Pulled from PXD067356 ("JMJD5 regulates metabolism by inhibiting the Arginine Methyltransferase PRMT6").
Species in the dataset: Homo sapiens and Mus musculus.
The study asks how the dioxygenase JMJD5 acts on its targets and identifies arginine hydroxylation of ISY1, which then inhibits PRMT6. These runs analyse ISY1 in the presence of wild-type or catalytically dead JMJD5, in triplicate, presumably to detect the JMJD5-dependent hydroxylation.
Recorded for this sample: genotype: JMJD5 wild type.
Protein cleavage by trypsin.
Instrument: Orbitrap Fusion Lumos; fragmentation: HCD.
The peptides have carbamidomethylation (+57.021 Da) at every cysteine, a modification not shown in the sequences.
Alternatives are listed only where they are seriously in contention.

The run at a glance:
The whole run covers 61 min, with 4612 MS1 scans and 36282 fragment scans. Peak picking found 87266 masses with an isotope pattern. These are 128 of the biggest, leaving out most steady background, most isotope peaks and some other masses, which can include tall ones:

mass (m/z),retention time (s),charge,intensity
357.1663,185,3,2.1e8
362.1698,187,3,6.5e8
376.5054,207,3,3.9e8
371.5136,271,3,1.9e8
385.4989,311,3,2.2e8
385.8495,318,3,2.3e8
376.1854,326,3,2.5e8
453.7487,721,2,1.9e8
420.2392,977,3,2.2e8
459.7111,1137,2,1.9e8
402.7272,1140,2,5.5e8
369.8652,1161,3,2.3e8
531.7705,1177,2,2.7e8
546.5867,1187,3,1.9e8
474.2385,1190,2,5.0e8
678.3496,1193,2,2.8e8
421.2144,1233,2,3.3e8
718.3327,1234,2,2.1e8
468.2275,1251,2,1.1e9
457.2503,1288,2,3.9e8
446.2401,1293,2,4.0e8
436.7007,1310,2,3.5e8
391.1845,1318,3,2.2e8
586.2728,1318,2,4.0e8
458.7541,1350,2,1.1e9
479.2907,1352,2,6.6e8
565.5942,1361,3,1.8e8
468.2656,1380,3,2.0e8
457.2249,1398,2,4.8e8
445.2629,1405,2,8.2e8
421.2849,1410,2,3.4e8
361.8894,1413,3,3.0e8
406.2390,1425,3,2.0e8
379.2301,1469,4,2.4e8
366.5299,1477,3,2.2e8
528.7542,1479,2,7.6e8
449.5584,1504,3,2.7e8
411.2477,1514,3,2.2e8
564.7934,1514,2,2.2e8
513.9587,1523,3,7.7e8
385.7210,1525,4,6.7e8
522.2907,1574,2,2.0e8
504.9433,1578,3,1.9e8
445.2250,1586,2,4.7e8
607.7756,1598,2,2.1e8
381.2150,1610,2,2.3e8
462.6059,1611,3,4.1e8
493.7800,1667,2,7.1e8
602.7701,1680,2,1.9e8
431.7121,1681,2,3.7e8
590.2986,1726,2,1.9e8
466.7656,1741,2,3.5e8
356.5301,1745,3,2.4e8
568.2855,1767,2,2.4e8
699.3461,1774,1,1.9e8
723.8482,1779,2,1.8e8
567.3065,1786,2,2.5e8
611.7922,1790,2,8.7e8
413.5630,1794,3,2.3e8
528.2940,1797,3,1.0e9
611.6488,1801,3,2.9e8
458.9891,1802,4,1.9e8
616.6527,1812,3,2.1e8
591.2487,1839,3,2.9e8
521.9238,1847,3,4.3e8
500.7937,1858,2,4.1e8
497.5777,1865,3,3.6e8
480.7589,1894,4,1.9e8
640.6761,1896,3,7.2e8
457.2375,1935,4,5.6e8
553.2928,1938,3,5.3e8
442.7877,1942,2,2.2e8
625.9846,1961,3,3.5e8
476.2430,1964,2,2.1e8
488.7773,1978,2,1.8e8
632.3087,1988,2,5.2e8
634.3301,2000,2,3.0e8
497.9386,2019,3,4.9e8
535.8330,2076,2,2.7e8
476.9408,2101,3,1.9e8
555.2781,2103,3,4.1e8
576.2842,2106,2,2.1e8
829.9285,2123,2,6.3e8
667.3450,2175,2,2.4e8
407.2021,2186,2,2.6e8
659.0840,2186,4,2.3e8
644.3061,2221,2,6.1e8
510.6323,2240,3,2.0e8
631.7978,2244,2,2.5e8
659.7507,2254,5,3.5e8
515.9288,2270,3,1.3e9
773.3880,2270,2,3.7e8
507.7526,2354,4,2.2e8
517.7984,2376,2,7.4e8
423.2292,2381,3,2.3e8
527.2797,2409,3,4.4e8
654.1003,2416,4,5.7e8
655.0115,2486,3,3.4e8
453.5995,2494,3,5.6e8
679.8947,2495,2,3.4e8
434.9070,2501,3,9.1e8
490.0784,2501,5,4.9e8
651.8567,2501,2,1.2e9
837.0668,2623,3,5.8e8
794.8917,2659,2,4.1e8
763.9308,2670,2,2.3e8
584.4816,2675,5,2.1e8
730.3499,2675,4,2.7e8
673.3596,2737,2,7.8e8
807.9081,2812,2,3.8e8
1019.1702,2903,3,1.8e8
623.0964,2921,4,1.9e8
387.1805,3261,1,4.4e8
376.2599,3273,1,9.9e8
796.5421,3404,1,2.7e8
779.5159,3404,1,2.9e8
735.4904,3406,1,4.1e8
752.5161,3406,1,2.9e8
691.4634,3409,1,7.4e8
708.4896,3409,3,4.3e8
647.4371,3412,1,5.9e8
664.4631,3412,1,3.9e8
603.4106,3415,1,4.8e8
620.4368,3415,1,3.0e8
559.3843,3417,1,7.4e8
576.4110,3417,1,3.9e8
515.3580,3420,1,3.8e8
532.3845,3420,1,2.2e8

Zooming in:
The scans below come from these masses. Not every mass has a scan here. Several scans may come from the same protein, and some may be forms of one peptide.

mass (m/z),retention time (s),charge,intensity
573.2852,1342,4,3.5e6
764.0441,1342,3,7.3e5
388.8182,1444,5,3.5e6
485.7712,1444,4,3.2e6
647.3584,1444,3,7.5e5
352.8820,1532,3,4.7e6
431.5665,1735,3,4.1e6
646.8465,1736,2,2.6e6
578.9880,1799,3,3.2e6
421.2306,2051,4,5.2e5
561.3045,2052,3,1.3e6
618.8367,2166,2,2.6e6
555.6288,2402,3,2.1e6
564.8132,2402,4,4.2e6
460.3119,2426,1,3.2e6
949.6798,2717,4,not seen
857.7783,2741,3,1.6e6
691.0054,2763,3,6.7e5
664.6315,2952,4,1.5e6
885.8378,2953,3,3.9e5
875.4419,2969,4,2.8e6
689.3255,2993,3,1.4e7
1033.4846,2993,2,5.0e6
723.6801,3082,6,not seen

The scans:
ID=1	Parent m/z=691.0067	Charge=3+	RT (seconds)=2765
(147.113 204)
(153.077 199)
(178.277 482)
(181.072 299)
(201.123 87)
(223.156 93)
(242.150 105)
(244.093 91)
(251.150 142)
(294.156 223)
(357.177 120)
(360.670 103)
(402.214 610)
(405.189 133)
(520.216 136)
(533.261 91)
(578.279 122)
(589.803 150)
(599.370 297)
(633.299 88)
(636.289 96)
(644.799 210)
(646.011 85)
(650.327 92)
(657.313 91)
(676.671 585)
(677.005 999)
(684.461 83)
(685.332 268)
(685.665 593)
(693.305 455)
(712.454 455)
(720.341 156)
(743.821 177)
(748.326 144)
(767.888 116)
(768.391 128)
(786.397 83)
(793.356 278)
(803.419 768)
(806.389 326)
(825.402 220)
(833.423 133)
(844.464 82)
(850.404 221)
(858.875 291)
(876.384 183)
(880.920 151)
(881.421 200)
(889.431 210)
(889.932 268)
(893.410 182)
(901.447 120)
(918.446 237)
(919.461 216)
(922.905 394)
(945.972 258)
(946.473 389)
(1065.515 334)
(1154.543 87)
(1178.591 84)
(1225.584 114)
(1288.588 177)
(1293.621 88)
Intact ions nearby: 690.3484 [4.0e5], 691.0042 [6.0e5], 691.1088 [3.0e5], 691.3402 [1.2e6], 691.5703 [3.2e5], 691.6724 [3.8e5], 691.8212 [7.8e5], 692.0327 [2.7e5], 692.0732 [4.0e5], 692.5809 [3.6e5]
Peak annotations: 147.113 (y_1), 153.077 (a_1), 181.072 (b_1), 201.123 (y_2-17), 294.156 (b_2), 357.177 (int. LQD), 402.214 (y_7^2), 405.189 (b_3-17), 520.216 (b_4-17), 533.261 (y_9^2), 589.803 (y_10^2), 633.299 (b_5-17), 650.327 (b_5), 657.313 (int. PSRNMA), 685.332 (precursor-17^3), 685.665 (precursor-17^3+i), 767.888 (y_13^2), 768.391 (y_13^2+i), 786.397 (y_7-17), 803.419 (y_7), 825.402 (y_14^2), 876.384 (b_7-17), 880.920 (y_15-17^2), 881.421 (y_15-17^2+i), 889.431 (y_15^2), 889.932 (y_15^2+i), 893.410 (b_7), 918.446 (y_8), 945.972 (y_16^2), 946.473 (y_16^2+i), 1065.515 (y_9), 1178.591 (y_10), 1293.621 (y_11)
Best match: (+43.01)-HLQDLQDIFDPSRNMAK
Confidence in the match: 0.60
Other possibilities: (+43.01)-HLQDLQDLFDPSRNMAK, 0.25

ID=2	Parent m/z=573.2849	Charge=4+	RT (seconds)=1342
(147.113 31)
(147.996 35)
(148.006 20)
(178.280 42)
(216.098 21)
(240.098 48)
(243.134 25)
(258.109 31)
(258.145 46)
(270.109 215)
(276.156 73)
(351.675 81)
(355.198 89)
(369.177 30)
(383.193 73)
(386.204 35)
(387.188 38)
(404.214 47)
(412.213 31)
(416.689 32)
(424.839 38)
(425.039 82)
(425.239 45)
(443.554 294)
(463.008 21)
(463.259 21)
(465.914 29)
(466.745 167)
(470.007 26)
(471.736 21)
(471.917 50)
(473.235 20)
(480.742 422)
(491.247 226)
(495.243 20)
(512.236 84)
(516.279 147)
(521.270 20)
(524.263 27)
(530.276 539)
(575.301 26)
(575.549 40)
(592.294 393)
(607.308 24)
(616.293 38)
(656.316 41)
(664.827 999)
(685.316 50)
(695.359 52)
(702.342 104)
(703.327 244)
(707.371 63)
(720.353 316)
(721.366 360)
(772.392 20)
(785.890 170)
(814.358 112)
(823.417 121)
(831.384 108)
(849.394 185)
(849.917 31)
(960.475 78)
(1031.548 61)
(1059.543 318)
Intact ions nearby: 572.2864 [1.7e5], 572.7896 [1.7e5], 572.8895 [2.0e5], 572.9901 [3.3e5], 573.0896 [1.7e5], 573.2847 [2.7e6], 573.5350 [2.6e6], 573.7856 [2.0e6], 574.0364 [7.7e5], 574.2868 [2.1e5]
Peak annotations: 147.113 (y_1), 216.098 (int. SQ), 240.098 (int. EQ-18), 243.134 (int. IE), 258.109 (int. EQ), 258.145 (y_2-18), 270.109 (int. PGD), 276.156 (y_2), 351.675 (y_6-18^2), 369.177 (int. VPGD), 383.193 (int. PGDI), 386.204 (b_10^3), 387.188 (y_3-17), 404.214 (y_3), 412.213 (b_7^2), 416.689 (y_7-17^2), 443.554 (b_12^3), 471.736 (b_8-18^2), 473.235 (y_4-18), 480.742 (b_8^2), 491.247 (y_4), 495.243 (b_4), 512.236 (int. PGDIE), 521.270 (b_9-18^2), 524.263 (b_14^3), 530.276 (b_9^2), 592.294 (y_5), 607.308 (b_11^2), 616.293 (y_11^2), 656.316 (b_12-17^2), 664.827 (b_12^2), 695.359 (b_6), 702.342 (y_6-18), 703.327 (y_6-17), 720.353 (y_6), 721.366 (b_13^2), 785.890 (b_14^2), 823.417 (b_7), 831.384 (y_7-18), 849.394 (y_7), 849.917 (b_15^2), 960.475 (b_8), 1031.548 (a_9), 1059.543 (b_9)
Best match: SNRHSIQHVPGDIEQTSQEK
Confidence in the match: 0.99
Other possibilities: none found

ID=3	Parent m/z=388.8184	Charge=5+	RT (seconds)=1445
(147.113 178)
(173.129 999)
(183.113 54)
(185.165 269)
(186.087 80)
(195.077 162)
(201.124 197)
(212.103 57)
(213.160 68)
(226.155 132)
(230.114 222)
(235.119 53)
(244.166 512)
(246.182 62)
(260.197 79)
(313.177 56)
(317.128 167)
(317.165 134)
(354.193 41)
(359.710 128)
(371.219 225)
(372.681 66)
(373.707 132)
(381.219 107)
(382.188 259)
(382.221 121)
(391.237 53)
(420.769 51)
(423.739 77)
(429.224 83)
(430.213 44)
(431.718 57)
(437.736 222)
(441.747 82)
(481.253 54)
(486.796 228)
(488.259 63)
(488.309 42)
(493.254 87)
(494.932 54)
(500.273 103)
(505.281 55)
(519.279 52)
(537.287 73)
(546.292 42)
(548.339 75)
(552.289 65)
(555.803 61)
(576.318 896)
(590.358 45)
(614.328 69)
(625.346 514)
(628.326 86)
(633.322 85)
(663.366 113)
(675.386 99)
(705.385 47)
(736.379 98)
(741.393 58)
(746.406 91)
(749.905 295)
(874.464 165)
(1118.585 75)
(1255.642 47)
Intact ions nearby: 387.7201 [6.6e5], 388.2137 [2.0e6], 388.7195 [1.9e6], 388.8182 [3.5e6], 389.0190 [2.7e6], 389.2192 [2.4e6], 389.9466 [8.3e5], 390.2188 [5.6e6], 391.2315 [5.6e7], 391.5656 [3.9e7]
Peak annotations: 147.113 (y_1), 185.165 (a_2), 213.160 (b_2), 226.155 (y_2-18), 244.166 (y_2), 313.177 (y_5^2), 382.188 (int. PFH), 382.221 (int. PQR), 493.254 (int. HNLQ), 500.273 (y_12^3), 519.279 (int. PQRH), 625.346 (y_5), 633.322 (int. PQRHN), 736.379 (y_6-17), 741.393 (y_12-17^2), 746.406 (int. PQRHNL), 749.905 (y_12^2)
Best match: IVTQPQRHNLQPFHPK
Confidence in the match: 0.90
Other possibilities: none found
Further peaks fit a co-eluting peptide: TVANMIK, 2+, precursor 388.72. Ions: 201.124 (b_2), 260.197 (y_2), 391.237 (y_3), 505.281 (y_4), 576.318 (y_5), 675.386 (y_6)

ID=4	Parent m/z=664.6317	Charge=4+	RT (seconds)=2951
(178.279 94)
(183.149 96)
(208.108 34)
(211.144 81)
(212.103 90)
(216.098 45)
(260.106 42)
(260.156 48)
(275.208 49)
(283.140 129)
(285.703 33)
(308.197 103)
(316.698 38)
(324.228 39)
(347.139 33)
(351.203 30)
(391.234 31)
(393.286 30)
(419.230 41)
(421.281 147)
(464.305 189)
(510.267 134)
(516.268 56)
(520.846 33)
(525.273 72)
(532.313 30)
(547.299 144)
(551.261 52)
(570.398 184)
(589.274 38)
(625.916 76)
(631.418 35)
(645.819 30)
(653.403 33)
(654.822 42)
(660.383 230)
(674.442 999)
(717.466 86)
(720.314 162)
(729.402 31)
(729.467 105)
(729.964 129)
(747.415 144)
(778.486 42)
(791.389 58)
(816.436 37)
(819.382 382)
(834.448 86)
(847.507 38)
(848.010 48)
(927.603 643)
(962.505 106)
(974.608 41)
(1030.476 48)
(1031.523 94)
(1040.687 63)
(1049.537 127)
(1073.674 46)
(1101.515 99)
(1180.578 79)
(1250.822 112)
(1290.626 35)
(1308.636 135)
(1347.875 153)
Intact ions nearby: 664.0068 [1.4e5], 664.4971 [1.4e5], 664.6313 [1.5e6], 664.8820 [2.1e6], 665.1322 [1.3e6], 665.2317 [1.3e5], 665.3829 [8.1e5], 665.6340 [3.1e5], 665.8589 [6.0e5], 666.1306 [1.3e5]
Peak annotations: 183.149 (int. PI-28), 211.144 (int. PI), 216.098 (int. SQ), 260.106 (int. MQ), 275.208 (y_2), 285.703 (y_5^2), 308.197 (int. PPI), 324.228 (int. PII), 347.139 (int. QSM), 421.281 (int. PPII), 464.305 (y_8^2), 516.268 (b_9-18^2), 520.846 (y_9^2), 525.273 (b_9^2), 547.299 (b_4), 570.398 (y_5), 625.916 (y_11^2), 631.418 (int. PPIIPL), 645.819 (b_11-18^2), 653.403 (int. PLFPVV), 654.822 (b_11^2), 660.383 (b_5), 674.442 (y_12^2), 717.466 (y_6), 729.402 (b_6-18), 729.964 (y_13-17^2), 747.415 (b_6), 816.436 (b_7-18), 834.448 (b_7), 847.507 (y_15^2), 848.010 (y_15^2+i), 927.603 (y_8), 962.505 (b_8), 1031.523 (b_9-18), 1040.687 (y_9), 1049.537 (b_9), 1180.578 (b_10), 1250.822 (y_11), 1290.626 (b_11-18), 1308.636 (b_11), 1347.875 (y_12)
Best match: YRNILSSQSMQPPIIPLFPVVKK
Confidence in the match: 0.99
Other possibilities: none found

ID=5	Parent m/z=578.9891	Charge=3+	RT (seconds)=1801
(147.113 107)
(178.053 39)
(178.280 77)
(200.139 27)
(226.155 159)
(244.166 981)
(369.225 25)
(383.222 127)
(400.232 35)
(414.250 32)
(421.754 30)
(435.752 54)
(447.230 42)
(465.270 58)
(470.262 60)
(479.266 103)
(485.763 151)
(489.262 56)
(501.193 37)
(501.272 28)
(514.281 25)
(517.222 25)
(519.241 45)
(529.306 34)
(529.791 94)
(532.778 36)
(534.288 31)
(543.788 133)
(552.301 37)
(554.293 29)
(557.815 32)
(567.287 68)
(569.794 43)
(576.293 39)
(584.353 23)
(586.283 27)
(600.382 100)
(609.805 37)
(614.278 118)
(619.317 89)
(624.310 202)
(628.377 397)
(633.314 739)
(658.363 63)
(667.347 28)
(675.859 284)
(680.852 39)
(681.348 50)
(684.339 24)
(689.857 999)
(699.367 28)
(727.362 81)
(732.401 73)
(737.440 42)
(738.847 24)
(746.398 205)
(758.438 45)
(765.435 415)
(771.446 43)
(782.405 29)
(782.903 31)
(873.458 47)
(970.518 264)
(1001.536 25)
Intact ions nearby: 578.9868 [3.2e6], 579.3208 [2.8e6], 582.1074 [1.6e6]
Peak annotations: 147.113 (y_1), 226.155 (y_2-18), 244.166 (y_2), 383.222 (b_7^2), 485.763 (y_9^2), 489.262 (b_9^2), 501.193 (int. PDSSN), 529.306 (b_5), 532.778 (b_10^2), 554.293 (y_10^2), 567.287 (b_11-18^2), 576.293 (b_11^2), 600.382 (a_6), 614.278 (int. PDSSNL), 624.310 (b_12-18^2), 628.377 (b_6), 633.314 (b_12^2), 680.852 (b_13-18^2), 681.348 (b_13-17^2), 689.857 (b_13^2), 737.440 (a_7), 746.398 (b_14^2), 758.438 (y_7), 765.435 (b_7), 970.518 (y_9)
Best match: RSLATVHPDSSNLIPK
Confidence in the match: 0.99
Other possibilities: none found

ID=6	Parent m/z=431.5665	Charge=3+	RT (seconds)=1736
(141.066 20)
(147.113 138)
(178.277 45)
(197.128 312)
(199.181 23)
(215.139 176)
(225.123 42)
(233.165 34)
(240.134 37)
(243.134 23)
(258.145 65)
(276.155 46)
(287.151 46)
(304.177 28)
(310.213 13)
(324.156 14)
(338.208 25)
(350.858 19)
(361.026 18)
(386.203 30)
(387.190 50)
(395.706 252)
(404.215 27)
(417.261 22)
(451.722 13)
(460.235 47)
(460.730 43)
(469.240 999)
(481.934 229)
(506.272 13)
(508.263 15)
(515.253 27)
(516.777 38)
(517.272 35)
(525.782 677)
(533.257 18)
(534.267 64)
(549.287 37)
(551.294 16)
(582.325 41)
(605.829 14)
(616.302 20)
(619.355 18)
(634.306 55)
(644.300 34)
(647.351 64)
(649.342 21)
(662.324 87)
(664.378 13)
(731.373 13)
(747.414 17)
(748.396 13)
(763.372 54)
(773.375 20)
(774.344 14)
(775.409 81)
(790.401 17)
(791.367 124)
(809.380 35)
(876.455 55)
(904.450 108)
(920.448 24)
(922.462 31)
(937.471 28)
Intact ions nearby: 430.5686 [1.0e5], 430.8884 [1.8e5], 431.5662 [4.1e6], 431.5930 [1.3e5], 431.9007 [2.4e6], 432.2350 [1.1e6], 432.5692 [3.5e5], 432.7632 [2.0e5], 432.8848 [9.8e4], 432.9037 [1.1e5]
Peak annotations: 147.113 (y_1), 215.139 (a_2), 225.123 (b_2-18), 243.134 (b_2), 258.145 (y_2-18), 276.155 (y_2), 304.177 (int. FR), 338.208 (b_3-18), 350.858 (y_8^3), 386.203 (y_3-18), 387.190 (y_3-17), 395.706 (y_6^2), 404.215 (y_3), 417.261 (int. LFR), 460.235 (y_7-18^2), 460.730 (y_7-17^2), 469.240 (y_7^2), 516.777 (y_8-18^2), 517.272 (y_8-17^2), 525.782 (y_8^2), 533.257 (y_4), 534.267 (int. FRTE), 582.325 (y_9^2), 634.306 (y_5), 773.375 (y_6-17), 790.401 (y_6), 920.448 (y_7-17), 937.471 (y_7)
Best match: ELLFRTEQEK
Confidence in the match: 0.99
Other possibilities: none found

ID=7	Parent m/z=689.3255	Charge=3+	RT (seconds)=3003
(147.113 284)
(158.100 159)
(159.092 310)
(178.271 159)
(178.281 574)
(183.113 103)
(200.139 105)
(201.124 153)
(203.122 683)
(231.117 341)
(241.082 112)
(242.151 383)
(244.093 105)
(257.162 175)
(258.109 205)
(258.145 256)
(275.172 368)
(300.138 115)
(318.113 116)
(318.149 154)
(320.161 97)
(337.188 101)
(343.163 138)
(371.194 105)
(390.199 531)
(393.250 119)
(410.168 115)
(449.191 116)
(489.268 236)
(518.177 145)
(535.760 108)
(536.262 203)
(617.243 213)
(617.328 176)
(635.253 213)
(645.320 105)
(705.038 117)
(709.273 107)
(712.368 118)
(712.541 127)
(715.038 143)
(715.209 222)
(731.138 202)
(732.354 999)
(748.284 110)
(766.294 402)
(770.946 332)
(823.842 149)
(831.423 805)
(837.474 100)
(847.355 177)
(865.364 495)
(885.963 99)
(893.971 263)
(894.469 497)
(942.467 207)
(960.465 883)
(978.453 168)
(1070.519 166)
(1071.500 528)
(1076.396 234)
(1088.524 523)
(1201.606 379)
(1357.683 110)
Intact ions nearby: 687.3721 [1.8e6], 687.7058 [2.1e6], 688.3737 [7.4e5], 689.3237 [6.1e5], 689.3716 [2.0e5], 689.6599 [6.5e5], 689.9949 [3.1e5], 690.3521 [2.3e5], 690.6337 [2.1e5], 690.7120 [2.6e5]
Peak annotations: 147.113 (y_1), 203.122 (a_2), 231.117 (b_2), 242.151 (int. IQ), 244.093 (int. DQ), 257.162 (y_2-18), 258.109 (int. QE), 258.145 (y_2-17), 275.172 (y_2), 300.138 (b_3-18), 318.113 (int. MEG), 318.149 (b_3), 343.163 (int. VDQ), 371.194 (int. IQE), 390.199 (y_3), 449.191 (b_4), 489.268 (y_4), 535.760 (y_9-18^2), 617.328 (y_5), 709.273 (b_6), 732.354 (y_6), 748.284 (b_7-18), 766.294 (b_7), 831.423 (y_7), 847.355 (b_8-18), 865.364 (b_8), 960.465 (y_8), 978.453 (b_9), 1070.519 (y_9-18), 1071.500 (y_9-17), 1088.524 (y_9), 1201.606 (y_10)
Best match: MVSMMEGVIQEVDQVDQK
Confidence in the match: 0.99
Other possibilities: none found

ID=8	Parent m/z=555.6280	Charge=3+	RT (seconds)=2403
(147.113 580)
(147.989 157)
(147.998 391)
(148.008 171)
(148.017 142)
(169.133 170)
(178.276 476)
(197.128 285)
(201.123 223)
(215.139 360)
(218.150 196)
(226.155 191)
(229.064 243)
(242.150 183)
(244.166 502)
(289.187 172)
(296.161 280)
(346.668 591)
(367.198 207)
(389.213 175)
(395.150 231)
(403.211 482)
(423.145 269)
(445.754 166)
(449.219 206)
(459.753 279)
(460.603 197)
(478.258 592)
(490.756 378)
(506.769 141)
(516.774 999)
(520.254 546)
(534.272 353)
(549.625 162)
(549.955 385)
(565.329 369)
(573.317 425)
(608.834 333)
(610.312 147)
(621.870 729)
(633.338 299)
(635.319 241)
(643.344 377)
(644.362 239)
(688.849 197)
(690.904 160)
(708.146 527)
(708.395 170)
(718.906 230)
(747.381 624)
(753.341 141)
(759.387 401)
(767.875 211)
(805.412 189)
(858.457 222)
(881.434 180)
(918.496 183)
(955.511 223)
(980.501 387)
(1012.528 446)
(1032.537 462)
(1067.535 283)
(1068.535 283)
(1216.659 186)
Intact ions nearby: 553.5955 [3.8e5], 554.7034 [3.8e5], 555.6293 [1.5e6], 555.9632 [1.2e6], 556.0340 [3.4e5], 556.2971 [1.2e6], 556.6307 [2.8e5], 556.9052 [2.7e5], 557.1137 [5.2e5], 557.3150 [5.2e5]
Peak annotations: 147.113 (y_1), 201.123 (y_2-17), 218.150 (y_2), 229.064 (b_2), 289.187 (y_3), 346.668 (b_6^2), 395.150 (a_4), 403.211 (b_7^2), 423.145 (b_4), 449.219 (y_4), 459.753 (b_8^2), 460.603 (y_12^3), 516.774 (b_9^2), 520.254 (y_5), 549.625 (precursor-18^3), 549.955 (precursor-17^3), 565.329 (y_10^2), 573.317 (b_10^2), 608.834 (b_11^2), 621.870 (y_11^2), 633.338 (y_6), 688.849 (b_12^2), 718.906 (y_13^2), 747.381 (y_7), 805.412 (b_7), 918.496 (b_8), 1032.537 (b_9), 1216.659 (b_11)
Best match: MN(-17.03)GHLRLLNIACAAK
Confidence in the match: 0.75
Other possibilities: none found

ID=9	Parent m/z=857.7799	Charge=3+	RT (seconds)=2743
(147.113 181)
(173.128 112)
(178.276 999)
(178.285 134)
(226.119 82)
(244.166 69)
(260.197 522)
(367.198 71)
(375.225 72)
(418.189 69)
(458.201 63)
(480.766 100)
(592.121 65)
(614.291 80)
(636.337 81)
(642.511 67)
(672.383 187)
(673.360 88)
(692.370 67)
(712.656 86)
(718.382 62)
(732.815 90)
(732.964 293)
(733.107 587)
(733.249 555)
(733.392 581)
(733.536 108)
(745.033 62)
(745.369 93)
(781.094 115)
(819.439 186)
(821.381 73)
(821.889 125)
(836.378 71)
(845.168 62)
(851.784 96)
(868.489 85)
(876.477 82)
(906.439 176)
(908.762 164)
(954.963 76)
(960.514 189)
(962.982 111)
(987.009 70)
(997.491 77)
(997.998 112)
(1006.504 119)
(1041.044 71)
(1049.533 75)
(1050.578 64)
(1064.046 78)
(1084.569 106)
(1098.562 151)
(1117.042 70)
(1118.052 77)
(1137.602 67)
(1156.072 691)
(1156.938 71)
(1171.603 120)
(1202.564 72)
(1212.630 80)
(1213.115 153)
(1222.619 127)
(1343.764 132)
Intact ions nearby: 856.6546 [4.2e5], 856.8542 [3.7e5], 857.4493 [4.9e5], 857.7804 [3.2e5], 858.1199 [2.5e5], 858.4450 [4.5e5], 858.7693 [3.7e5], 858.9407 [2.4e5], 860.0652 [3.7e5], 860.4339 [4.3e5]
Peak annotations: 147.113 (y_1), 260.197 (y_2), 375.225 (y_3), 418.189 (b_6^2), 458.201 (b_7-17^2), 614.291 (b_10^2), 672.383 (y_13^2), 821.381 (b_14^2), 821.889 (b_14^2+i), 868.489 (y_17^2), 906.439 (b_16^2), 962.982 (b_17^2), 997.491 (b_18-18^2), 997.998 (b_18-18^2+i), 1006.504 (b_18^2), 1098.562 (b_20^2), 1156.072 (b_21^2), 1212.630 (b_22^2), 1343.764 (y_13)
Best match: DDRYREPPPTPPGYLGISLADLK via the M+1 peak
Confidence in the match: 0.90
Other possibilities: none found

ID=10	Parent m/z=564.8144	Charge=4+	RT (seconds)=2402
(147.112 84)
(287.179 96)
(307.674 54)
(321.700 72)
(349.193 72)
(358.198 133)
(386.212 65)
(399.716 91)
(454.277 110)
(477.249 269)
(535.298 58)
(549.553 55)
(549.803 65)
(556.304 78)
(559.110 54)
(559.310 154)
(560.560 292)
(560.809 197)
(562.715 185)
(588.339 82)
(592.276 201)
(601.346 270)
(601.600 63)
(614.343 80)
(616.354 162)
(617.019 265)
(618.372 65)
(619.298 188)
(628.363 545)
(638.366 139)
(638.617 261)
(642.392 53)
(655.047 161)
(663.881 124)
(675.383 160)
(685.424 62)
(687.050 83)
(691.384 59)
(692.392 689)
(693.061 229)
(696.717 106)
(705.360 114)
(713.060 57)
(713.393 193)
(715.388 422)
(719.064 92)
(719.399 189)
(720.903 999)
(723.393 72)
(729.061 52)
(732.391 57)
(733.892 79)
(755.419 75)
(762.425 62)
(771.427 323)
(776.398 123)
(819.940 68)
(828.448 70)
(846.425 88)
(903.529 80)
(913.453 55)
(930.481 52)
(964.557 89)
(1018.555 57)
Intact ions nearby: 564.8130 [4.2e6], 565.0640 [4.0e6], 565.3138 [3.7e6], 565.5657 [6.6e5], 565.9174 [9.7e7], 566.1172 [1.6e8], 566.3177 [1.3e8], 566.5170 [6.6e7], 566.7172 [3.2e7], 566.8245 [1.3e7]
Peak annotations: 147.112 (y_1), 349.193 (b_6-18^2), 358.198 (b_6^2), 399.716 (b_7-18^2), 454.277 (b_4), 477.249 (y_4), 560.560 (precursor-17^4), 560.809 (precursor-17^4+i), 592.276 (y_5), 601.346 (b_5), 614.343 (int. PRVFN), 628.363 (y_11^2), 663.881 (y_12^2), 692.392 (y_13^2), 705.360 (y_6), 715.388 (b_6), 719.064 (y_20^3), 719.399 (y_20^3+i), 720.903 (y_14^2), 762.425 (y_15-18^2), 771.427 (y_15^2), 776.398 (y_7), 819.940 (y_16-17^2), 828.448 (y_16^2), 913.453 (b_9-17), 930.481 (b_9)
Best match: TPRVFNTGGAPRILALDCGLK
Confidence in the match: 0.99
Other possibilities: none found

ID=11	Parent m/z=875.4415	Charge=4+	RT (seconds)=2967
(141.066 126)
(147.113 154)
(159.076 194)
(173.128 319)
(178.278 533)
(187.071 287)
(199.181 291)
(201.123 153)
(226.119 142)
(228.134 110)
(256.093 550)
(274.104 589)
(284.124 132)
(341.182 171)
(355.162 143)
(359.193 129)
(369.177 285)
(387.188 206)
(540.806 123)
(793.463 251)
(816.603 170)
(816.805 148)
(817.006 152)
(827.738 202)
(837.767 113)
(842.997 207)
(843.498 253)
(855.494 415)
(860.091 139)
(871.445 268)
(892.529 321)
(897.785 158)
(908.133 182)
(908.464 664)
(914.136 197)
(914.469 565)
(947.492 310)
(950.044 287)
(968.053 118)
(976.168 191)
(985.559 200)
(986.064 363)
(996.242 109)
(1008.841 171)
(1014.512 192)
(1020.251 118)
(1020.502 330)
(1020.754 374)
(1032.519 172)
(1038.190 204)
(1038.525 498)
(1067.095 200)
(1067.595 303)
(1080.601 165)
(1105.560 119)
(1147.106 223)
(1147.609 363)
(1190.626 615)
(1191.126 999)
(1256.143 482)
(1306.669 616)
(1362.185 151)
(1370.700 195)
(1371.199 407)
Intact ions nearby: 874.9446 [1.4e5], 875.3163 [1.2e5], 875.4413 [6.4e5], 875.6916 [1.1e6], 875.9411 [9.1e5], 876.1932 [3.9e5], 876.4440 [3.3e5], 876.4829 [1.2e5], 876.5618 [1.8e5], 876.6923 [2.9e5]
Peak annotations: 147.113 (y_1), 159.076 (a_2), 187.071 (b_2), 201.123 (y_2-17), 226.119 (int. PQ), 228.134 (int. VQ), 256.093 (b_3-18), 274.104 (b_3), 359.193 (a_4), 369.177 (b_4-18), 387.188 (b_4), 540.806 (y_11^2), 793.463 (y_15^2), 837.767 (y_23^3), 842.997 (y_16^2), 843.498 (y_16^2+i), 855.494 (y_9), 871.445 (y_24^3), 892.529 (y_17^2), 914.136 (y_25^3), 914.469 (y_25^3+i), 950.044 (y_18^2), 976.168 (y_27^3), 985.559 (y_19^2), 986.064 (y_19^2+i), 1014.512 (y_28^3), 1038.190 (y_29^3), 1038.525 (y_29^3+i), 1067.095 (y_20^2), 1067.595 (y_20^2+i), 1080.601 (y_11), 1147.106 (y_21^2), 1147.609 (y_21^2+i), 1190.626 (y_22^2), 1191.126 (y_22^2+i), 1256.143 (y_23^2), 1306.669 (y_24^2), 1362.185 (y_25-17^2), 1370.700 (y_25^2), 1371.199 (y_25^2+i)
Best match: GESLADSVQTMSCYADVVVLRHPQPGAVELAAK
Confidence in the match: 0.99
Other possibilities: none found

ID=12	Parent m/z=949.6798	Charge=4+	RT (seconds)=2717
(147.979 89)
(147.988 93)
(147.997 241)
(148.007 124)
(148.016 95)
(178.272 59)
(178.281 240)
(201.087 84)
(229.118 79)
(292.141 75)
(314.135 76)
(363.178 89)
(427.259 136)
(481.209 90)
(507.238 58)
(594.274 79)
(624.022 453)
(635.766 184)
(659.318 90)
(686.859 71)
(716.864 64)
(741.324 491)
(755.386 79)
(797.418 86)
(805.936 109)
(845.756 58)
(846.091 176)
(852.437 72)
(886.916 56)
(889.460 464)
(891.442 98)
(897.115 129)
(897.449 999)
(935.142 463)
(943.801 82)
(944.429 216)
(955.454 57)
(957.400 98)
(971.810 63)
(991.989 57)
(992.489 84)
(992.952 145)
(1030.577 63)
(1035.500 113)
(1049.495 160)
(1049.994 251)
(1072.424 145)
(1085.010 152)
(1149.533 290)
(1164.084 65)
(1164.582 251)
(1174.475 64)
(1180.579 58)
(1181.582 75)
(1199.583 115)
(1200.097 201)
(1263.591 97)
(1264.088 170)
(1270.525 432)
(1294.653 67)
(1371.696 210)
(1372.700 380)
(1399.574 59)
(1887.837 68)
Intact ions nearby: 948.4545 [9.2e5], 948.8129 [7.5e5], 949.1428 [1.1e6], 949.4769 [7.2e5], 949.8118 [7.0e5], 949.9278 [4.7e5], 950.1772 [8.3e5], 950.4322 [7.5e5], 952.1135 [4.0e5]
Peak annotations: 314.135 (int. PTD), 481.209 (y_4), 635.766 (y_11^2), 741.324 (y_6), 886.916 (b_14^2), 944.429 (b_15^2), 957.400 (y_8), 992.952 (b_16^2), 1049.495 (b_17^2), 1049.994 (b_17^2+i), 1072.424 (y_9), 1085.010 (b_18^2), 1149.533 (b_19^2), 1263.591 (b_21^2), 1264.088 (b_21^2+i), 1270.525 (y_11), 1399.574 (y_12), 1887.837 (b_15)
Best match: SWDFLNSYRHTHLDDPIAEVEPTDSEPYSCSK
Confidence in the match: 0.90
Other possibilities: none found

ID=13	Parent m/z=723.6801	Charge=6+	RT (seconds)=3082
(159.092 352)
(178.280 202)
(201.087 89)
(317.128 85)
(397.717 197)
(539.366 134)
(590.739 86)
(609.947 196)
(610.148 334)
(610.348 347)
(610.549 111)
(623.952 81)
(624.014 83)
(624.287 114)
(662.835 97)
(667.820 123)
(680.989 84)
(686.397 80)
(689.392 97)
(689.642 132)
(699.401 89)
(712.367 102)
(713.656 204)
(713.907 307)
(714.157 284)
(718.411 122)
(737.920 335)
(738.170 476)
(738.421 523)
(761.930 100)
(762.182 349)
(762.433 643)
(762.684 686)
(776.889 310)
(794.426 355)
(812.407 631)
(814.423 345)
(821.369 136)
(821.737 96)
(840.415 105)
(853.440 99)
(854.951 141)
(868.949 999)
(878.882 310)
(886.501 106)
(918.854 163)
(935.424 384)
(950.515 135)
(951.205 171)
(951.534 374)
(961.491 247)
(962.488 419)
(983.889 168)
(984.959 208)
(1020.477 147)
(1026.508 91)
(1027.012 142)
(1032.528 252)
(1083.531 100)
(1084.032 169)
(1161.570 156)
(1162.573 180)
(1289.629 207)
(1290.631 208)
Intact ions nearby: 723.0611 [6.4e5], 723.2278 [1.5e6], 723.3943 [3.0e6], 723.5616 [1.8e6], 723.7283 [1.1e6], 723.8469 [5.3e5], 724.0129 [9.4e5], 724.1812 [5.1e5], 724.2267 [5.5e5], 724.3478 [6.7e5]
Peak annotations: 159.092 (immonium W), 317.128 (int. NMA), 623.952 (y_16^3), 624.287 (y_16^3+i), 662.835 (b_12^2), 667.820 (y_12^2), 712.367 (b_13^2), 776.889 (b_14^2), 812.407 (b_15^2), 821.369 (y_14^2), 853.440 (y_7), 868.949 (b_16^2), 878.882 (y_15^2), 935.424 (y_16^2), 984.959 (y_17^2), 1020.477 (y_18^2), 1026.508 (b_18^2), 1027.012 (b_18^2+i), 1083.531 (b_19^2), 1084.032 (b_19^2+i)
Best match: GEVRPELGSRQDVEALWENMAVIDCFASDHAPHTLEEK via the M+1 peak
Confidence in the match: 0.90
Other possibilities: none found

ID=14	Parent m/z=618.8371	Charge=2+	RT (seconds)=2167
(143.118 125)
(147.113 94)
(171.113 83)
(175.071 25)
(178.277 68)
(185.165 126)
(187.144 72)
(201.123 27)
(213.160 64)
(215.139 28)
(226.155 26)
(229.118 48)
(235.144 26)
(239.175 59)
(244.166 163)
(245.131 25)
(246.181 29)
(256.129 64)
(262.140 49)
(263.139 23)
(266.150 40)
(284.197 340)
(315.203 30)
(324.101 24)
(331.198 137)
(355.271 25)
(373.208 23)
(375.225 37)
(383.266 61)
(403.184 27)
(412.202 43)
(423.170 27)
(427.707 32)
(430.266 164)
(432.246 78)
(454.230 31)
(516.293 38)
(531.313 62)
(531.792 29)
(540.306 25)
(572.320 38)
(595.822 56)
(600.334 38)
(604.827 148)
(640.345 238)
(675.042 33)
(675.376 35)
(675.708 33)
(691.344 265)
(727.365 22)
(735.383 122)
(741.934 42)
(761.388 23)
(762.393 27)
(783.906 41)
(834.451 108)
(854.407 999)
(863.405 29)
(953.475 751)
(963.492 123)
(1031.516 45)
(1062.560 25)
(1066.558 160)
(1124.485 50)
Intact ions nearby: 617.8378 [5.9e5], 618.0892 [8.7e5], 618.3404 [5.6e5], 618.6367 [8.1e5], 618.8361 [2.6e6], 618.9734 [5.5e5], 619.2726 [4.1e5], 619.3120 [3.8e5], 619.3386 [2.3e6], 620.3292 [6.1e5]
Peak annotations: 143.118 (a_2), 147.113 (y_1), 171.113 (b_2), 185.165 (int. IV-28), 201.123 (int. VT), 213.160 (int. IV), 226.155 (y_2-18), 235.144 (int. VY-28), 244.166 (y_2), 263.139 (int. VY), 284.197 (b_3), 324.101 (int. YC), 331.198 (y_3), 355.271 (a_4), 383.266 (b_4), 423.170 (int. VYC), 427.707 (y_7^2), 432.246 (y_4), 531.313 (y_5), 691.344 (y_6), 854.407 (y_7), 953.475 (y_8), 1066.558 (y_9)
Best match: GLIVYCVTSPK
Confidence in the match: 0.99
Other possibilities: none found

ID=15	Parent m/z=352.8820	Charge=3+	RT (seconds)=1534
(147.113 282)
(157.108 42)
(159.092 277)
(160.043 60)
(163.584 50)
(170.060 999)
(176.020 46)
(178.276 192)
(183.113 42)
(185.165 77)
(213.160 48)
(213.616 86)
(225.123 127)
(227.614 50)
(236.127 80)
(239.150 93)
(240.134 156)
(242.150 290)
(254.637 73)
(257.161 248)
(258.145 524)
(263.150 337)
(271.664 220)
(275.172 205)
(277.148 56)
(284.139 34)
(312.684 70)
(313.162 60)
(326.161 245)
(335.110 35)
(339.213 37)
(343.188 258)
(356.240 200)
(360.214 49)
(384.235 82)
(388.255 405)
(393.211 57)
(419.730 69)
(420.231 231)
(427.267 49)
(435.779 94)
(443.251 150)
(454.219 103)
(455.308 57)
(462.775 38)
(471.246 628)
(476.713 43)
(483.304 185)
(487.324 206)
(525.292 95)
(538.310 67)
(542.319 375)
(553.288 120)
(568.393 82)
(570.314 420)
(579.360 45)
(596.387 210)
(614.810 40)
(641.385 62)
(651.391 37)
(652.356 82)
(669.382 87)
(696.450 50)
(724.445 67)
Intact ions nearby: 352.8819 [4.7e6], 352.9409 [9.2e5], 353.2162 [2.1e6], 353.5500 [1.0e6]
Peak annotations: 147.113 (y_1), 159.092 (immonium W), 163.584 (b_2-17^2), 185.165 (int. VL-28), 213.160 (int. VL), 227.614 (b_3-17^2), 236.127 (b_3^2), 242.150 (int. LQ), 257.161 (y_2-18), 258.145 (y_2-17), 275.172 (y_2), 277.148 (b_4-17^2), 326.161 (b_2-17), 343.188 (b_2), 384.235 (int. RQV), 388.255 (y_3), 427.267 (y_7-17^2), 435.779 (y_7^2), 443.251 (a_3), 454.219 (b_3-17), 471.246 (b_3), 483.304 (int. RQVV), 487.324 (y_4), 542.319 (a_4), 553.288 (b_4-17), 570.314 (b_4), 641.385 (a_5), 652.356 (b_5-17), 669.382 (b_5)
Best match: WRQVVLQK
Confidence in the match: 0.99
Other possibilities: none found

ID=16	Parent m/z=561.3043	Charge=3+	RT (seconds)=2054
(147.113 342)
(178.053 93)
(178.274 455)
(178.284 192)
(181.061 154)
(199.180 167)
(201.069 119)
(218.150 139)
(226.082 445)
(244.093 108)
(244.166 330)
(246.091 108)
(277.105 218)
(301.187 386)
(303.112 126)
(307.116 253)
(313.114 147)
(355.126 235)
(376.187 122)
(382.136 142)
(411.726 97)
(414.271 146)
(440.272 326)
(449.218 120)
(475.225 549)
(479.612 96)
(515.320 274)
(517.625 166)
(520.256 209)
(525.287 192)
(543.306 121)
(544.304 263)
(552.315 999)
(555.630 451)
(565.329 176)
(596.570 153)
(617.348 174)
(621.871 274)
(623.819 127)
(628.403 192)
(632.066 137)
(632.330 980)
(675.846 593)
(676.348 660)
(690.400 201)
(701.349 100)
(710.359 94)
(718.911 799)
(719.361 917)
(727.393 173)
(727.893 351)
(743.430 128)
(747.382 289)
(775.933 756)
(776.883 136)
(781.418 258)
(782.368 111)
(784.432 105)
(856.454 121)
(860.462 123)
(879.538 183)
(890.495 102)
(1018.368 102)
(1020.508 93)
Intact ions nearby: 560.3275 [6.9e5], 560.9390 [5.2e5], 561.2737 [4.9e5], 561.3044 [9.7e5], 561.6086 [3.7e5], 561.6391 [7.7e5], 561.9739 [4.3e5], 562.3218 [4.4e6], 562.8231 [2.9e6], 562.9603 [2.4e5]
Peak annotations: 147.113 (y_1), 218.150 (y_2), 246.091 (b_2), 303.112 (b_3), 411.726 (b_7^2), 449.218 (y_4), 479.612 (y_13^3), 517.625 (y_14^3), 520.256 (y_5), 525.287 (b_9^2), 555.630 (precursor-17^3), 565.329 (y_10^2), 617.348 (b_11^2), 621.871 (y_11^2), 690.400 (y_12^2), 718.911 (y_13^2), 747.382 (y_7), 775.933 (y_14^2), 860.462 (y_8)
Best match: MNGHLRLLNIACAAK
Confidence in the match: 0.99
Other possibilities: none found
Further peaks fit a co-eluting peptide: ENSSCGRFDITIGPK, 3+, precursor 560.94. Ions: 244.093 (b_2), 244.166 (y_2), 301.187 (y_3), 414.271 (y_4), 515.320 (y_5), 628.403 (y_6), 743.430 (y_7), 890.495 (y_8)

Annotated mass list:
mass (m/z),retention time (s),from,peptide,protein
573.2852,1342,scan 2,SNRHSIQHVPGDIEQTSQEK,RAPGEF6
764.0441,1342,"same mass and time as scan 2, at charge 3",SNRHSIQHVPGDIEQTSQEK,RAPGEF6
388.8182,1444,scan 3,IVTQPQRHNLQPFHPK,RAPGEF6
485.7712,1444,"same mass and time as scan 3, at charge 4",IVTQPQRHNLQPFHPK,RAPGEF6
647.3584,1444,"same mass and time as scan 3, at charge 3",IVTQPQRHNLQPFHPK,RAPGEF6
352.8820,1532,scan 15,WRQVVLQK,RAPGEF6
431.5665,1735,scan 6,ELLFRTEQEK,RAPGEF6
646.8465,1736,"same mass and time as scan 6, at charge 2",ELLFRTEQEK,RAPGEF6
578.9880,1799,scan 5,RSLATVHPDSSNLIPK,SFXN4
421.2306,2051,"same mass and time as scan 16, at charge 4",MNGHLRLLNIACAAK,RAPGEF6
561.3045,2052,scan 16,MNGHLRLLNIACAAK,RAPGEF6
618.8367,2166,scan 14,GLIVYCVTSPK,RAPGEF6
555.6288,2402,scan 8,MN(-17.03)GHLRLLNIACAAK (uncertain),"RAPGEF6, if the peptide is right"
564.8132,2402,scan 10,TPRVFNTGGAPRILALDCGLK,CAD
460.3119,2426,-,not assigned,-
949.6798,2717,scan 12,SWDFLNSYRHTHLDDPIAEVEPTDSEPYSCSK,RAPGEF6
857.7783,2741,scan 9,DDRYREPPPTPPGYLGISLADLK via the M+1 peak,RAPGEF6
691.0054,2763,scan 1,(+43.01)-HLQDLQDIFDPSRNMAK (I or L uncertain),RAPGEF6
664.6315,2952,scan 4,YRNILSSQSMQPPIIPLFPVVKK,RAPGEF6
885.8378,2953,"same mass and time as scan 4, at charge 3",YRNILSSQSMQPPIIPLFPVVKK,RAPGEF6
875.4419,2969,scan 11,GESLADSVQTMSCYADVVVLRHPQPGAVELAAK,CAD
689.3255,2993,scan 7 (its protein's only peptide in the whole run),MVSMMEGVIQEVDQVDQK,Afdn (rests on one peptide)
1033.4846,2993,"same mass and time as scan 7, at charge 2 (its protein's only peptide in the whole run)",MVSMMEGVIQEVDQVDQK,Afdn (rests on one peptide)
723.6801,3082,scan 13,GEVRPELGSRQDVEALWENMAVIDCFASDHAPHTLEEK via the M+1 peak,CAD

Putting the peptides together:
- Scans 1, 2, 3, 4, 6, 9, 12, 14, 15 and 16: 10 peptides of Rap guanine nucleotide exchange factor 6 (RAPGEF6, Q8TEU7). These scans cover residues 511-525, 528-535, 617-626, 640-659, 979-1018, 1384-1415, 1486-1496, 1498-1520 and 1566-1581 of its 1601 residues. Scan 8 may belong here too.
- Scans 10, 11 and 13: 3 peptides of Multifunctional protein CAD (CAD, P27708). These scans cover residues 166-186, 1658-1695 and 2004-2036 of its 2225 residues.